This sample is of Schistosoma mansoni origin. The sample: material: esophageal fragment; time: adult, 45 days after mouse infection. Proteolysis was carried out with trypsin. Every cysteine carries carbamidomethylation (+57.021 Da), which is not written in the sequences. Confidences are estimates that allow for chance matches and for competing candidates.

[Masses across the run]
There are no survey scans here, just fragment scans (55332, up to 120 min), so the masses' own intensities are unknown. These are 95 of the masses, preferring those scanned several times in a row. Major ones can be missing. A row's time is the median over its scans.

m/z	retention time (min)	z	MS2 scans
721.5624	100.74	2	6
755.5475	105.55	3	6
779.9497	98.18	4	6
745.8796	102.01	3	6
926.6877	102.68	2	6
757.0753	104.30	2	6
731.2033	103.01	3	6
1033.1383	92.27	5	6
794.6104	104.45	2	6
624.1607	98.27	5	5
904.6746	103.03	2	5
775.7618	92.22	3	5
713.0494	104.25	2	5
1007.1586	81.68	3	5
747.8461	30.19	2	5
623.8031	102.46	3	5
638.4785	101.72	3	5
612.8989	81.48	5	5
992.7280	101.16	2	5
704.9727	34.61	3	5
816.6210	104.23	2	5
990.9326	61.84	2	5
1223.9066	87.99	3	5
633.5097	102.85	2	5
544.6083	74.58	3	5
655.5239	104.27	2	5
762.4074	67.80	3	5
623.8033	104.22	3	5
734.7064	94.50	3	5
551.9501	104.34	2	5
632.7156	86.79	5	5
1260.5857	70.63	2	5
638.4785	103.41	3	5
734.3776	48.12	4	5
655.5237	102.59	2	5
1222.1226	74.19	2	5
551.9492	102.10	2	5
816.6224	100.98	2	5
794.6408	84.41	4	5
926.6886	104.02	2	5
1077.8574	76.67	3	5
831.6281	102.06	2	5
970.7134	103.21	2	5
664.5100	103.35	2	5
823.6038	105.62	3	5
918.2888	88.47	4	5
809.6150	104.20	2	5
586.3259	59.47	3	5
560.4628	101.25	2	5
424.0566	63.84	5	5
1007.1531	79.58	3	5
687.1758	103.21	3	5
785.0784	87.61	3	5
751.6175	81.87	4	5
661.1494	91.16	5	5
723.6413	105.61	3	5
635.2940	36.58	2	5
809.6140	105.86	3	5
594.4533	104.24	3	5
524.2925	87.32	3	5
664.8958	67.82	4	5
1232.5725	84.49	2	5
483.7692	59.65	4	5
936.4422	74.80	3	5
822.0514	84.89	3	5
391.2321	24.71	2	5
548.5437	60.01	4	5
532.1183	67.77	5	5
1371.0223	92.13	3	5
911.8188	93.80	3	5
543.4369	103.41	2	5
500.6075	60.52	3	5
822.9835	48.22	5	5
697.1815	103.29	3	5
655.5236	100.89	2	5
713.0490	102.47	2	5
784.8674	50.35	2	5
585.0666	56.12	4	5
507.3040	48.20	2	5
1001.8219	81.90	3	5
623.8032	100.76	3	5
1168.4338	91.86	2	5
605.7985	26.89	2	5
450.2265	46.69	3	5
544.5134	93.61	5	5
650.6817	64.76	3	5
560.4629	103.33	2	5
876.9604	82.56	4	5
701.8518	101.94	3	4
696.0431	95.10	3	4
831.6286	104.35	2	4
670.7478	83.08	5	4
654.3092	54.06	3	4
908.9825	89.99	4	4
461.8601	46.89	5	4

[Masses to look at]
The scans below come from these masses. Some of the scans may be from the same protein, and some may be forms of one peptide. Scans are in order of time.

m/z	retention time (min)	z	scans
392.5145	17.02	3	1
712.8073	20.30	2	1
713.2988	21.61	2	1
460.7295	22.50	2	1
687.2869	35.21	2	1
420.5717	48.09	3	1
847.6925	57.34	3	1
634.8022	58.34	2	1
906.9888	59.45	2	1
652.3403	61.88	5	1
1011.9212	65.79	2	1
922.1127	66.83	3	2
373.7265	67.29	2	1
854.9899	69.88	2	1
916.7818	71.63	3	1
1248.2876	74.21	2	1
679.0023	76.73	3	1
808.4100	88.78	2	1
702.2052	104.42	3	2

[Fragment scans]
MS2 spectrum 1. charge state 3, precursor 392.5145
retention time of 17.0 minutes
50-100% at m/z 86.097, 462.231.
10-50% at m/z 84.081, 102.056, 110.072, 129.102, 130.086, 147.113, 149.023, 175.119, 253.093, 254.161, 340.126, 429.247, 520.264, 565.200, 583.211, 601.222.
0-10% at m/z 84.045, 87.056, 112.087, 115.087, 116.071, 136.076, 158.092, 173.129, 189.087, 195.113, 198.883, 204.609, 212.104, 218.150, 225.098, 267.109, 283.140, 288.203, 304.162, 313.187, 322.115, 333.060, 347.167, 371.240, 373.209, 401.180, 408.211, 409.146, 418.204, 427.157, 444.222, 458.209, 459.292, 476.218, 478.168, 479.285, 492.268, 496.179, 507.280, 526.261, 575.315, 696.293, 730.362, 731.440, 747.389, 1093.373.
Rank 1: DHSSSSLASER
Confidence: confident, 99%
Alternatives: none
Fragment ions: {"84.045": "immonium E-H2O", "86.097": "immonium L/I", "102.056": "immonium E", "110.072": "immonium H", "112.087": "immonium R-NH3", "158.092": "y1-NH3", "175.119": "y1", "225.098": "a2", "253.093": "b2", "304.162": "y2", "322.115": "b3-H2O", "340.126": "b3", "409.146": "b4-H2O", "427.157": "b4", "444.222": "y4-H2O", "462.231": "y4", "496.179": "b5-H2O", "575.315": "y5", "583.211": "b6-H2O", "601.222": "b6", "696.293": "b7-H2O"}

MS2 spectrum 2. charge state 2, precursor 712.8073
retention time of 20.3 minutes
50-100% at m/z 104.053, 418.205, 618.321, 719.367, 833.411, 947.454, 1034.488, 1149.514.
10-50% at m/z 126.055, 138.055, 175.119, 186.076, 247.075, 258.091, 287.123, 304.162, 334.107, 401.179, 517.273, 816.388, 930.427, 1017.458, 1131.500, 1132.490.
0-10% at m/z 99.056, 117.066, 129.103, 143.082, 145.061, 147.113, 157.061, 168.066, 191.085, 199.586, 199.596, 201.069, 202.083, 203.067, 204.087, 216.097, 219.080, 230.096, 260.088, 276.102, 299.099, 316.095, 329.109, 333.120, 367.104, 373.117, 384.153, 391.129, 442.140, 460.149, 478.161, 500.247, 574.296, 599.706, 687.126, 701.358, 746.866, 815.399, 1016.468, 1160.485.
Rank 1: GSMDSNNTTVNER
Confidence: confident, 99%
Alternatives: none
Fragment ions: {"104.053": "immonium M", "117.066": "a2", "145.061": "b2", "175.119": "y1", "191.085": "internal SM-CO", "201.069": "internal SM-H2O", "202.083": "internal SN", "203.067": "internal DS", "216.097": "internal NT", "219.080": "internal SM", "247.075": "internal MD", "258.091": "b3-H2O", "276.102": "b3", "304.162": "y2", "316.095": "internal SMD-H2O", "334.107": "internal SMD", "373.117": "b4-H2O", "391.129": "b4", "401.179": "y3-NH3", "418.205": "y3", "460.149": "b5-H2O", "478.161": "b5", "500.247": "y4-NH3", "517.273": "y4", "618.321": "y5", "701.358": "y6-H2O", "719.367": "y6", "815.399": "y7-H2O", "816.388": "y7-NH3", "833.411": "y7", "930.427": "y8-NH3", "947.454": "y8", "1016.468": "y9-H2O", "1017.458": "y9-NH3", "1034.488": "y9", "1131.500": "y10-H2O", "1132.490": "y10-NH3", "1149.514": "y10"}

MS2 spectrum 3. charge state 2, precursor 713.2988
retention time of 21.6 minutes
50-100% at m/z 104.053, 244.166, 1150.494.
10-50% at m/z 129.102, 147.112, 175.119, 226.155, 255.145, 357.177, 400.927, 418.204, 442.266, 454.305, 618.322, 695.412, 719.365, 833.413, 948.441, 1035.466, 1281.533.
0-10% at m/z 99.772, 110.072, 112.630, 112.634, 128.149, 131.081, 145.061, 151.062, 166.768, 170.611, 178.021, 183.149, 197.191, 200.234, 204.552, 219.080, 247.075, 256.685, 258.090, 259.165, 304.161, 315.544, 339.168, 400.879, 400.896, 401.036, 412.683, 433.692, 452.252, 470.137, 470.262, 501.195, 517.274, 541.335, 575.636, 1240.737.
Against scan 2, this peptide measures about 0.98 Da heavier. Recurring here: that scan's b2, y1, y2, y3, y4, y5, y6 and y7. Shifted by that mass: that scan's y8 to 948.441, y9 to 1035.466, y10 to 1150.494.
Rank 1: GSMDSN(+0.98)NTTVNER
Confidence: confident, 98%
Alternatives: none
Fragment ions: {"104.053": "immonium M", "145.061": "b2", "175.119": "y1", "219.080": "internal SM", "247.075": "internal MD", "258.090": "b3-H2O", "304.161": "y2", "418.204": "y3", "517.274": "y4", "618.322": "y5", "719.365": "y6", "833.413": "y7", "948.441": "y8", "1035.466": "y9", "1150.494": "y10", "1281.533": "y11"}

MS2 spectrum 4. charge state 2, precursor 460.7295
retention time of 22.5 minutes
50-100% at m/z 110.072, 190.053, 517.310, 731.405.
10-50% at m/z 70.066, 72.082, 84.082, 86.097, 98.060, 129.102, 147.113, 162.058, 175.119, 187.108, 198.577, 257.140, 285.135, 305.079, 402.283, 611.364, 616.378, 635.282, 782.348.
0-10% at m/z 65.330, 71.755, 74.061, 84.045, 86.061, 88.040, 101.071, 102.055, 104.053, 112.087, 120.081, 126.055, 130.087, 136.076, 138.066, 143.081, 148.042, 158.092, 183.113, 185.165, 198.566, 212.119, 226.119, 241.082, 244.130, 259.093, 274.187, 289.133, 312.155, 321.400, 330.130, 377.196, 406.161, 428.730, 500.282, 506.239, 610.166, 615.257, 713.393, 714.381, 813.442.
Rank 1: (+42.01)-M(+15.99)DVDKVR
Confidence: confident, 99%
Alternatives: none
Fragment ions: {"72.082": "immonium V", "84.082": "immonium K-NH3", "88.040": "immonium D", "104.053": "immonium M", "112.087": "immonium R-NH3", "158.092": "y1-NH3", "162.058": "a1", "175.119": "y1", "190.053": "b1", "241.082": "b2-CH4SO", "244.130": "internal DK", "274.187": "y2", "305.079": "b2", "330.130": "internal DVD", "402.283": "y3", "428.730": "p-CH4SO²⁺", "500.282": "y4-NH3", "517.310": "y4", "616.378": "y5", "713.393": "y6-H2O", "714.381": "y6-NH3", "731.405": "y6"}
Likely interfering peptide: HFEEAMR/2 at m/z 460.21, with b2 285.135, y3 377.196, y4 506.239, y5 635.282, y6 782.348

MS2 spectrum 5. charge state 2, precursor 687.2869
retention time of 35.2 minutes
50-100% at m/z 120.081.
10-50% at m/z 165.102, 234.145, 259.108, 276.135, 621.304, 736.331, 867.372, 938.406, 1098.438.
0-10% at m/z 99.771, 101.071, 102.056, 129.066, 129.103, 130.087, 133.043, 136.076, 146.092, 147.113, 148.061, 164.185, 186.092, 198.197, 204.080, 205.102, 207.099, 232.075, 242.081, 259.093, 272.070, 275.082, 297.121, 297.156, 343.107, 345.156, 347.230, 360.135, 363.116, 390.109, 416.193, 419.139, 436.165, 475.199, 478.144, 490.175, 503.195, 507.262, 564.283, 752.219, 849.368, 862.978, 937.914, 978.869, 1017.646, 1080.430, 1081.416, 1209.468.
Rank 1: FQCAMDGGCLSK
Confidence: confident, 99%
Alternatives: none
Fragment ions: {"101.071": "immonium Q", "120.081": "immonium F", "129.103": "y1-H2O", "130.087": "y1-NH3", "133.043": "immonium C(cam)", "147.113": "y1", "204.080": "internal CA-CO", "232.075": "internal CA", "234.145": "y2", "259.108": "b2-NH3", "275.082": "internal GGC", "276.135": "b2", "347.230": "y3", "360.135": "internal QCA", "363.116": "internal CAM", "390.109": "internal DGGC", "419.139": "b3-NH3", "436.165": "b3", "478.144": "internal CAMD", "490.175": "b4-NH3", "507.262": "y4", "564.283": "y5", "621.304": "y6", "736.331": "y7", "849.368": "y8-H2O", "867.372": "y8", "938.406": "y9", "1080.430": "y10-H2O", "1081.416": "y10-NH3", "1098.438": "y10"}

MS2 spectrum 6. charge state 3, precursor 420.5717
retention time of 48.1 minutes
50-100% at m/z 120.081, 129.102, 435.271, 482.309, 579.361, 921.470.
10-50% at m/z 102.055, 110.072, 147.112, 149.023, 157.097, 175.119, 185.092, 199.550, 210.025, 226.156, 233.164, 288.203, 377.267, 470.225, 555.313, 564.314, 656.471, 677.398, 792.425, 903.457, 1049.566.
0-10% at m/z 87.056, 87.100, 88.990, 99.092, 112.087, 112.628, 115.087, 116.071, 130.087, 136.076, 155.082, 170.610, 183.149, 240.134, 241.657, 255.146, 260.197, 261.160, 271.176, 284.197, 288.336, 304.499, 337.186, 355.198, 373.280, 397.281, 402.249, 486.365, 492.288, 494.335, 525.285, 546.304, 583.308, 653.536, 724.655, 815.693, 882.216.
Rank 1: LPKEDLEFLR
Confidence: confident, 99%
Alternatives: none
Fragment ions: {"102.055": "immonium E", "112.087": "immonium R-NH3", "120.081": "immonium F", "175.119": "y1", "183.149": "a2", "226.156": "internal PK", "233.164": "internal FL-CO", "261.160": "internal FL", "271.176": "y2-NH3", "288.203": "y2", "435.271": "y3", "470.225": "internal PKED", "525.285": "y8²⁺", "546.304": "y4-H2O", "555.313": "a5", "564.314": "y4", "583.308": "b5", "677.398": "y5", "792.425": "y6", "903.457": "y7-H2O", "921.470": "y7", "1049.566": "y8"}
Likely interfering peptide: SPGILLIK/2 at m/z 420.78, with y1 147.112, b2 185.092, y2 260.197, b4 355.198, y3 373.280, y4 486.365, y6 656.471

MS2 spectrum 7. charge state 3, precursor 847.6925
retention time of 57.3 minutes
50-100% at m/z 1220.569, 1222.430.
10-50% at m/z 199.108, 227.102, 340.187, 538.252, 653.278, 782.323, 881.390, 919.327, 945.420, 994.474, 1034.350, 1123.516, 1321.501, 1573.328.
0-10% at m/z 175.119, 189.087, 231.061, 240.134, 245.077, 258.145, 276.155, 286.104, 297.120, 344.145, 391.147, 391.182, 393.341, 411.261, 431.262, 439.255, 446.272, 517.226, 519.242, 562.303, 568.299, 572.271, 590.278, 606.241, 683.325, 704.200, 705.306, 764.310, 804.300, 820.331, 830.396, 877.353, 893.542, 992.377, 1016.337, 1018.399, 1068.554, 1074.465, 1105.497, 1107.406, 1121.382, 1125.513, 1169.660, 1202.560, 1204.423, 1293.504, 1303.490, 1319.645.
Rank 1: TSDSKADDGDDDVPELVEDFDEK
Confidence: confident, 99%
Alternatives: none
Fragment ions: {"189.087": "b2", "199.108": "internal PE-CO", "227.102": "internal PE", "231.061": "internal DD", "245.077": "internal ED", "258.145": "y2-H2O", "276.155": "y2", "286.104": "b3-H2O", "340.187": "internal PEL", "344.145": "internal VED", "391.147": "b4", "391.182": "y3", "439.255": "internal VPEL", "519.242": "b5", "538.252": "y4", "568.299": "internal PELVE", "572.271": "b6-H2O", "590.278": "b6", "653.278": "y5", "683.325": "internal PELVED", "705.306": "b7", "764.310": "y6-H2O", "782.323": "y6", "820.331": "b8", "877.353": "b9", "881.390": "y7", "992.377": "b10", "994.474": "y8", "1105.497": "y9-H2O", "1107.406": "b11", "1123.516": "y9", "1202.560": "y10-H2O", "1204.423": "b12-H2O", "1220.569": "y10", "1222.430": "b12", "1293.504": "a13", "1303.490": "b13-H2O", "1319.645": "y11", "1321.501": "b13"}

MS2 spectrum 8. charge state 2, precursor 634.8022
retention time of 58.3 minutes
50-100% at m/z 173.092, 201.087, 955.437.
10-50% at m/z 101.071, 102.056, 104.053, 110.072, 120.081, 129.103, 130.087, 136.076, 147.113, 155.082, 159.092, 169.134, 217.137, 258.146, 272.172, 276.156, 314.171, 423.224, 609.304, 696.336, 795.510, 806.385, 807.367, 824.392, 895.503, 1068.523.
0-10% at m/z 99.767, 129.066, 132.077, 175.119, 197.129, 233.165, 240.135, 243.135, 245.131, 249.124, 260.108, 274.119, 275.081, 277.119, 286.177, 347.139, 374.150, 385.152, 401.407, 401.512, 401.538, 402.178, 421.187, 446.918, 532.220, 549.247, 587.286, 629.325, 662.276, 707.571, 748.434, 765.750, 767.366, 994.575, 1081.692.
Rank 1: AELMQSWFEK
Confidence: confident, 99%
Alternatives: none
Fragment ions: {"101.071": "immonium Q", "102.056": "immonium E", "104.053": "immonium M", "120.081": "immonium F", "129.103": "y1-H2O", "130.087": "y1-NH3", "147.113": "y1", "159.092": "immonium W", "173.092": "a2", "201.087": "b2", "217.137": "internal LM-CO", "243.135": "internal EL", "245.131": "internal LM", "249.124": "internal FE-CO", "258.146": "y2-H2O", "260.108": "internal MQ", "274.119": "internal SW", "276.156": "y2", "277.119": "internal FE", "286.177": "a3", "314.171": "b3", "347.139": "internal MQS", "402.178": "internal QSW", "421.187": "internal SWF", "423.224": "y3", "549.247": "internal QSWF", "609.304": "y4", "696.336": "y5", "806.385": "y6-H2O", "807.367": "y6-NH3", "824.392": "y6", "955.437": "y7", "1068.523": "y8"}
Likely interfering peptide: NCVFLYLPSR/2 at m/z 634.83, with y1 175.119, b2 275.081, b3 374.150, y6 748.434, y7 895.503, y8 994.575

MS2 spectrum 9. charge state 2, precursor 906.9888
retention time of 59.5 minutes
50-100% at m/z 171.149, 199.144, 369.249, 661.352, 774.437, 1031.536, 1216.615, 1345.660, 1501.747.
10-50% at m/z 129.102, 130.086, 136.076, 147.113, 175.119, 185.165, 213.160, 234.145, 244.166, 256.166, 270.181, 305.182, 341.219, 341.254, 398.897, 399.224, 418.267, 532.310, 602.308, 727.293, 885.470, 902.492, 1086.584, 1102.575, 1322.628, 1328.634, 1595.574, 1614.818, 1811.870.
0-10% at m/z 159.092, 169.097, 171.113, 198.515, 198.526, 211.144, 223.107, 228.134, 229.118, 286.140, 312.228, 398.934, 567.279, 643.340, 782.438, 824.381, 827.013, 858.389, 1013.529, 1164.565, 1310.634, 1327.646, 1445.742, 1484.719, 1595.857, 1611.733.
Rank 1: VVLGVENAEQLENLASK
Confidence: confident, 99%
Alternatives: none
Fragment ions: {"129.102": "y1-H2O", "130.086": "y1-NH3", "147.113": "y1", "171.113": "internal LG", "171.149": "a2", "185.165": "internal VL-CO", "199.144": "b2", "213.160": "internal VL", "228.134": "internal NL", "229.118": "internal VE", "234.145": "y2", "270.181": "internal VLG", "286.140": "internal GVE", "305.182": "y3", "312.228": "b3", "341.254": "a4", "369.249": "b4", "399.224": "internal LGVE", "418.267": "y4", "532.310": "y5", "643.340": "y6-H2O", "661.352": "y6", "774.437": "y7", "782.438": "b8", "885.470": "y8-NH3", "902.492": "y8", "1013.529": "y9-H2O", "1031.536": "y9", "1102.575": "y10", "1216.615": "y11", "1327.646": "y12-H2O", "1328.634": "y12-NH3", "1345.660": "y12", "1484.719": "y14-NH3", "1501.747": "y14"}

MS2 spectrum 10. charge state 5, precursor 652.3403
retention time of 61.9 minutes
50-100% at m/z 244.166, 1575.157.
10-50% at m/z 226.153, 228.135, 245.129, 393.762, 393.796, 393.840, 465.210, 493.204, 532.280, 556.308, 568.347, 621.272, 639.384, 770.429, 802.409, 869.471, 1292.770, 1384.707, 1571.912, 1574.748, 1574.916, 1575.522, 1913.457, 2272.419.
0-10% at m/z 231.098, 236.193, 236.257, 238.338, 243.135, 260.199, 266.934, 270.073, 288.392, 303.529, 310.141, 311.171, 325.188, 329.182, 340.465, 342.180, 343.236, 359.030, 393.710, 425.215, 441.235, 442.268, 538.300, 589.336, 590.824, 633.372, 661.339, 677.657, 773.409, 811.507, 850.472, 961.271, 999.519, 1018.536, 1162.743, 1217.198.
Rank 1: LNLNTIPTIEEVNMYKPDGTMIHFKNPK
Confidence: fairly confident, 90%
Alternatives: none
Fragment ions: {"226.153": "y2-H2O", "228.135": "b2", "244.166": "y2", "311.171": "internal LNT-H2O", "329.182": "internal LNT", "342.180": "internal NLN", "441.235": "internal PTIE", "442.268": "internal LNTI", "538.300": "b5-H2O", "556.308": "b5", "633.372": "y5", "770.429": "y6", "850.472": "b8-NH3", "1384.707": "y12"}

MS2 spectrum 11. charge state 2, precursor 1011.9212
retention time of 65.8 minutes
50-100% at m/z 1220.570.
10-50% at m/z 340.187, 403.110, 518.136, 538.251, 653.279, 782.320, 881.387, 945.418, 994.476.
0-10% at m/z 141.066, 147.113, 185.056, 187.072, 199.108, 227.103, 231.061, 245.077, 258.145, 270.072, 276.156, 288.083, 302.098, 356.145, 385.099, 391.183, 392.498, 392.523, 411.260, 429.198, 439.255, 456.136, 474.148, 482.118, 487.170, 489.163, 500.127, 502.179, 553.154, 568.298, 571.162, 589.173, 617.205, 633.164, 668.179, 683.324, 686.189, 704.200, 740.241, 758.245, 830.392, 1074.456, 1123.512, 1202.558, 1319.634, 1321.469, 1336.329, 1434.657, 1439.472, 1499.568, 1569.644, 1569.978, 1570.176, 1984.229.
Compared with scan 7, this peptide measures about 518.23 Da lighter. Recurring here: that scan's y4, y5, y6, y7, y8, y9, y10 and y11. Moved by the same mass: scan 7's b7 to 187.072 (b2 here), b8 to 302.098 (b3 here), b10 to 474.148 (b5 here), b11 to 589.173 (b6 here), b12 to 704.200 (b7 here).
Rank 1: ADDGDDDVPELVEDFDEK
Confidence: confident, 99%
Alternatives: none
Fragment ions: {"147.113": "y1", "187.072": "b2", "199.108": "internal PE-CO", "227.103": "internal PE", "231.061": "internal DD", "245.077": "internal ED", "258.145": "y2-H2O", "276.156": "y2", "288.083": "internal DDG", "302.098": "b3", "340.187": "internal PEL", "391.183": "y3", "403.110": "internal DDGD", "439.255": "internal VPEL", "456.136": "b5-H2O", "474.148": "b5", "538.251": "y4", "568.298": "internal PELVE", "571.162": "b6-H2O", "589.173": "b6", "653.279": "y5", "683.324": "internal PELVED", "686.189": "b7-H2O", "704.200": "b7", "782.320": "y6", "881.387": "y7", "994.476": "y8", "1123.512": "y9", "1202.558": "y10-H2O", "1220.570": "y10", "1319.634": "y11", "1434.657": "y12"}

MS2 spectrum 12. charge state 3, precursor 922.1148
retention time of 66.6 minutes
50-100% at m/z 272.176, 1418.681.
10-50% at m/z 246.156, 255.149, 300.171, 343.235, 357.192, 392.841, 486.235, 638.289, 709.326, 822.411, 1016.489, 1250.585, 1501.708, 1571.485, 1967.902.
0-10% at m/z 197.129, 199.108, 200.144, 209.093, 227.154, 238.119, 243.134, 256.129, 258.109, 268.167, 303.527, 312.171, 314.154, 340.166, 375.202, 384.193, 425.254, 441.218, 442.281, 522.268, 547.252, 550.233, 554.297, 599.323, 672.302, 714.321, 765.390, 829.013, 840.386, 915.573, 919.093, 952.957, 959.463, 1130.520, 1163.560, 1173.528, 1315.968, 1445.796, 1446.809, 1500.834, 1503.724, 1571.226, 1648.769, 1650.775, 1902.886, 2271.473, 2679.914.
Rank 1: WIGIEPTPGTFM(+15.99)PASFGHLAGGYDAR
Confidence: confident, 99%
Alternatives: none
Fragment ions: {"199.108": "internal PT", "238.119": "internal TPG-H2O", "243.134": "internal IE", "246.156": "y2", "256.129": "internal TPG", "272.176": "a2", "300.171": "b2", "357.192": "b3", "550.233": "internal PGTFM(+15.99)", "599.323": "b5", "638.289": "y6", "709.326": "y7", "822.411": "y8", "959.463": "y9", "1016.489": "y10", "1163.560": "y11", "1250.585": "y12", "1418.681": "y14", "1501.708": "y15-CH4SO", "1967.902": "y19"}

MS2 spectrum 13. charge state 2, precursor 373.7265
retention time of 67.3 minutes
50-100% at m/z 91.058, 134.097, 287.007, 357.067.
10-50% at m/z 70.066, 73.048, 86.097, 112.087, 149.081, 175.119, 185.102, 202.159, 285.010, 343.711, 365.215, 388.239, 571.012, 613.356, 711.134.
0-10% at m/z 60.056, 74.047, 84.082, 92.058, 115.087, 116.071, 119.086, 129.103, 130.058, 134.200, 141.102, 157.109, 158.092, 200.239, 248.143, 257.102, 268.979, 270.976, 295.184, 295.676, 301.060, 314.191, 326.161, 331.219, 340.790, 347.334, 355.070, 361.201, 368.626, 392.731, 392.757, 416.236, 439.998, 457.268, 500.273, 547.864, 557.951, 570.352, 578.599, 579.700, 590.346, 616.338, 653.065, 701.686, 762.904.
Rank 1: no reliable match

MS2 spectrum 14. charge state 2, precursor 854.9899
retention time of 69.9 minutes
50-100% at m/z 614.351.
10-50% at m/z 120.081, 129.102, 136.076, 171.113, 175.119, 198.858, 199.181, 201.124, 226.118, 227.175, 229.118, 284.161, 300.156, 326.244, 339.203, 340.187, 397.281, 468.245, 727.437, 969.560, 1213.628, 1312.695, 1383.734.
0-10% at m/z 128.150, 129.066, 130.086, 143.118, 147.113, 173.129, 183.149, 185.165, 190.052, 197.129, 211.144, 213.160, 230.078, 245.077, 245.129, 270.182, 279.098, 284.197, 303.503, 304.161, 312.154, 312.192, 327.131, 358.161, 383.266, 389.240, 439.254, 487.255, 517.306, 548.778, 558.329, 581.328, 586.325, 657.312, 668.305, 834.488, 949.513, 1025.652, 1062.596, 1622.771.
Rank 1: LIVAVDELELPQLEK
Confidence: confident, 99%
Alternatives: none
Fragment ions: {"129.102": "y1-H2O", "130.086": "y1-NH3", "143.118": "internal VA-CO", "147.113": "y1", "171.113": "internal VA", "183.149": "internal LP-CO", "185.165": "internal IV-CO", "199.181": "a2", "211.144": "internal LP", "213.160": "internal IV", "226.118": "internal PQ", "227.175": "b2", "245.077": "internal DE", "270.182": "internal VAV", "284.197": "internal IVA", "326.244": "b3", "339.203": "internal LPQ", "340.187": "internal ELP", "358.161": "internal DEL", "383.266": "internal IVAV", "389.240": "y3", "397.281": "b4", "468.245": "internal ELPQ", "614.351": "y5", "727.437": "y6", "969.560": "y8", "1213.628": "y10", "1312.695": "y11", "1383.734": "y12"}

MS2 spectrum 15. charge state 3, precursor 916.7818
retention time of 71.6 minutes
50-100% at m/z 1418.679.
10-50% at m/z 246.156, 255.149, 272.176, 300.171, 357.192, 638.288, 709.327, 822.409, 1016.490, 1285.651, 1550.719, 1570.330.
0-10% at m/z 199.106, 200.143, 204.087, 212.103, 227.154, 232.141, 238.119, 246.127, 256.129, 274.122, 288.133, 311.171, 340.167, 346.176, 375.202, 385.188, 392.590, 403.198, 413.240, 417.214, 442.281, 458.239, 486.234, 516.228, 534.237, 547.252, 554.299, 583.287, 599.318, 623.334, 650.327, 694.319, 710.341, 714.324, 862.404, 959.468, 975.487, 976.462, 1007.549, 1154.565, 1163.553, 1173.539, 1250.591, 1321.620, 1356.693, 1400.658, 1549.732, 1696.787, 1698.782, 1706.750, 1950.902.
Compared with scan 12, the neutral mass is about 16.00 Da lighter. Recurring here: that scan's y6, y7, y8, y9, y10, y11, y12 and y14.
Rank 1: WIGIEPTPGTFMPASFGHLAGGYDAR
Confidence: confident, 99%
Alternatives: none
Fragment ions: {"199.106": "internal PT", "238.119": "internal TPG-H2O", "246.156": "y2", "256.129": "internal TPG", "272.176": "a2", "300.171": "b2", "357.192": "b3", "403.198": "y8-NH3²⁺", "413.240": "internal IGIE", "534.237": "internal PGTFM", "599.318": "b5", "638.288": "y6", "709.327": "y7", "822.409": "y8", "959.468": "y9", "976.462": "y19²⁺", "1016.490": "y10", "1163.553": "y11", "1250.591": "y12", "1321.620": "y13", "1400.658": "y14-H2O", "1418.679": "y14", "1549.732": "y15", "1696.787": "y16"}

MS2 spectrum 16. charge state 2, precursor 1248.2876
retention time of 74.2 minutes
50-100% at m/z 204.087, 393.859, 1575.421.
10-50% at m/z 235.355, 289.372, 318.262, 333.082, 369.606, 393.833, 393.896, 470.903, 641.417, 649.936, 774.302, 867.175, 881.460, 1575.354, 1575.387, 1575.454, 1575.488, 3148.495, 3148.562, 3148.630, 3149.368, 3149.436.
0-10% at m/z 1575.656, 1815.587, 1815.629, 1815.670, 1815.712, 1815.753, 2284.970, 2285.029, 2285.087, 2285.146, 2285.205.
Rank 1: no confident match

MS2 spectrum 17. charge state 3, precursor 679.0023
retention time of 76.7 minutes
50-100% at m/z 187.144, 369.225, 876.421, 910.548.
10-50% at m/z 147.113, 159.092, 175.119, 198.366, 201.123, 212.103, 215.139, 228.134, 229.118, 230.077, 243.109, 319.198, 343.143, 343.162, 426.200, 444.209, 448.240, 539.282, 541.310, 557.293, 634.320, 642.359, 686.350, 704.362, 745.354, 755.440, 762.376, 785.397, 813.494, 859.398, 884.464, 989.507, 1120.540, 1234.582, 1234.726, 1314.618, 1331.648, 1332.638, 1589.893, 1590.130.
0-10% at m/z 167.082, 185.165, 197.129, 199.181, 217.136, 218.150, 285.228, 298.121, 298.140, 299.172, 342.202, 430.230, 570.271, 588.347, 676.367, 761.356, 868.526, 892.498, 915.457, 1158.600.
Rank 1: TLNDLFPNMLNQWETAK
Confidence: confident, 99%
Alternatives: none
Fragment ions: {"147.113": "y1", "159.092": "immonium W", "187.144": "a2", "197.129": "b2-H2O", "201.123": "y2-NH3", "212.103": "internal PN", "215.139": "b2", "218.150": "y2", "228.134": "internal LN", "229.118": "internal DL", "230.077": "internal ND", "243.109": "internal NQ", "319.198": "y3", "343.143": "internal PNM", "343.162": "internal LND", "426.200": "b4-H2O", "430.230": "y4-H2O", "444.209": "b4", "448.240": "y4", "539.282": "b5-H2O", "557.293": "b5", "570.271": "internal PNMLN", "634.320": "y5", "676.367": "a6", "686.350": "b6-H2O", "704.362": "b6", "745.354": "y6-NH3", "762.376": "y6", "859.398": "y7-NH3", "876.421": "y7", "915.457": "b8", "989.507": "y8", "1120.540": "y9", "1234.582": "y10", "1314.618": "y11-NH3", "1331.648": "y11"}

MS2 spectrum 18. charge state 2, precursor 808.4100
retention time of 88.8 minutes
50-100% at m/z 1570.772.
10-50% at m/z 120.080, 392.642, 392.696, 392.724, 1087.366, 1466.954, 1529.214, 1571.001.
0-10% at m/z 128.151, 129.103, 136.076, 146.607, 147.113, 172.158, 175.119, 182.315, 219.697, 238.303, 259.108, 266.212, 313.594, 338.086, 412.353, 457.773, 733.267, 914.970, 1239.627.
Rank 1: unassigned

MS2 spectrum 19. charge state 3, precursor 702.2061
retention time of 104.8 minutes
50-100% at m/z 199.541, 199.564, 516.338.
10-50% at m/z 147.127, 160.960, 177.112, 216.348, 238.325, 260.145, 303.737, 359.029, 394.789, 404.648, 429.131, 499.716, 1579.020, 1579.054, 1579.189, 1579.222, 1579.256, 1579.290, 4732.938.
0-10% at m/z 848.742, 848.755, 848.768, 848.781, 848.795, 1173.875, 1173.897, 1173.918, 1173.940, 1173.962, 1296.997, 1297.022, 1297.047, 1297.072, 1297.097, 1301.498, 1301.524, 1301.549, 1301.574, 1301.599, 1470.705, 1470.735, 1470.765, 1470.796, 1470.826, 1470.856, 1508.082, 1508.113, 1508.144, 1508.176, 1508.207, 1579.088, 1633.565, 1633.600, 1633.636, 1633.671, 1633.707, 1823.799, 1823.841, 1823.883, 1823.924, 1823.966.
Rank 1: unidentified

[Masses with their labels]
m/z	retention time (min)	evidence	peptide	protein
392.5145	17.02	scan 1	DHSSSSLASER	Thimet oligopeptidase (M03 family) (G4LW91)
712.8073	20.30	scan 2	GSMDSNNTTVNER	Thimet oligopeptidase (M03 family) (G4LW91)
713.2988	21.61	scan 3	GSMDSN(+0.98)NTTVNER	Thimet oligopeptidase (M03 family) (G4LW91)
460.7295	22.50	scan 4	(+42.01)-M(+15.99)DVDKVR	Transcription factor BTF3 (G4VLL3)
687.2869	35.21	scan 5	FQCAMDGGCLSK	Thimet oligopeptidase (M03 family) (G4LW91)
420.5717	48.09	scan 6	LPKEDLEFLR	Putative neuronal calcium sensor (A0A3Q0KH73)
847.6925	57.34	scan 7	TSDSKADDGDDDVPELVEDFDEK	Transcription factor BTF3 (G4VLL3)
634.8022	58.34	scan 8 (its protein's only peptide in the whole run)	AELMQSWFEK	Purine nucleoside phosphorylase (A0A5K4F407) (rests on one peptide)
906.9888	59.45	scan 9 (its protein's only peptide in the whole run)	VVLGVENAEQLENLASK	peptidyl-tRNA hydrolase (Q15ET0) (rests on one peptide)
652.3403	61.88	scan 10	LNLNTIPTIEEVNMYKPDGTMIHFKNPK	Transcription factor BTF3 (G4VLL3)
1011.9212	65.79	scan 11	ADDGDDDVPELVEDFDEK	Transcription factor BTF3 (G4VLL3)
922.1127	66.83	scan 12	WIGIEPTPGTFM(+15.99)PASFGHLAGGYDAR	Thimet oligopeptidase (M03 family) (G4LW91)
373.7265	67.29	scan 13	not assigned	-
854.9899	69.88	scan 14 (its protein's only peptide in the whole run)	LIVAVDELELPQLEK	L-2-hydroxyglutarate dehydrogenase, mitochondrial (G4LWL6) (rests on one peptide)
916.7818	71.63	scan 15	WIGIEPTPGTFMPASFGHLAGGYDAR	Thimet oligopeptidase (M03 family) (G4LW91)
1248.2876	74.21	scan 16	not assigned	-
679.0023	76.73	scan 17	TLNDLFPNMLNQWETAK	Transcription factor BTF3 (G4VLL3)
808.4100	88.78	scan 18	not assigned	-
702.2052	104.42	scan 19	not assigned	-

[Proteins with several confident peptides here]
- Scans 1, 2, 3, 5, 12 and 15: 4 peptides of Thimet oligopeptidase (M03 family) (G4LW91). These scans cover residues 417-440, 582-607 and 626-637 of its 682 residues.
- Scans 4, 7, 10, 11 and 17: 5 peptides of Transcription factor BTF3 (G4VLL3). These scans cover residues 1-7, 54-81, 101-117 and 129-151 of its 155 residues.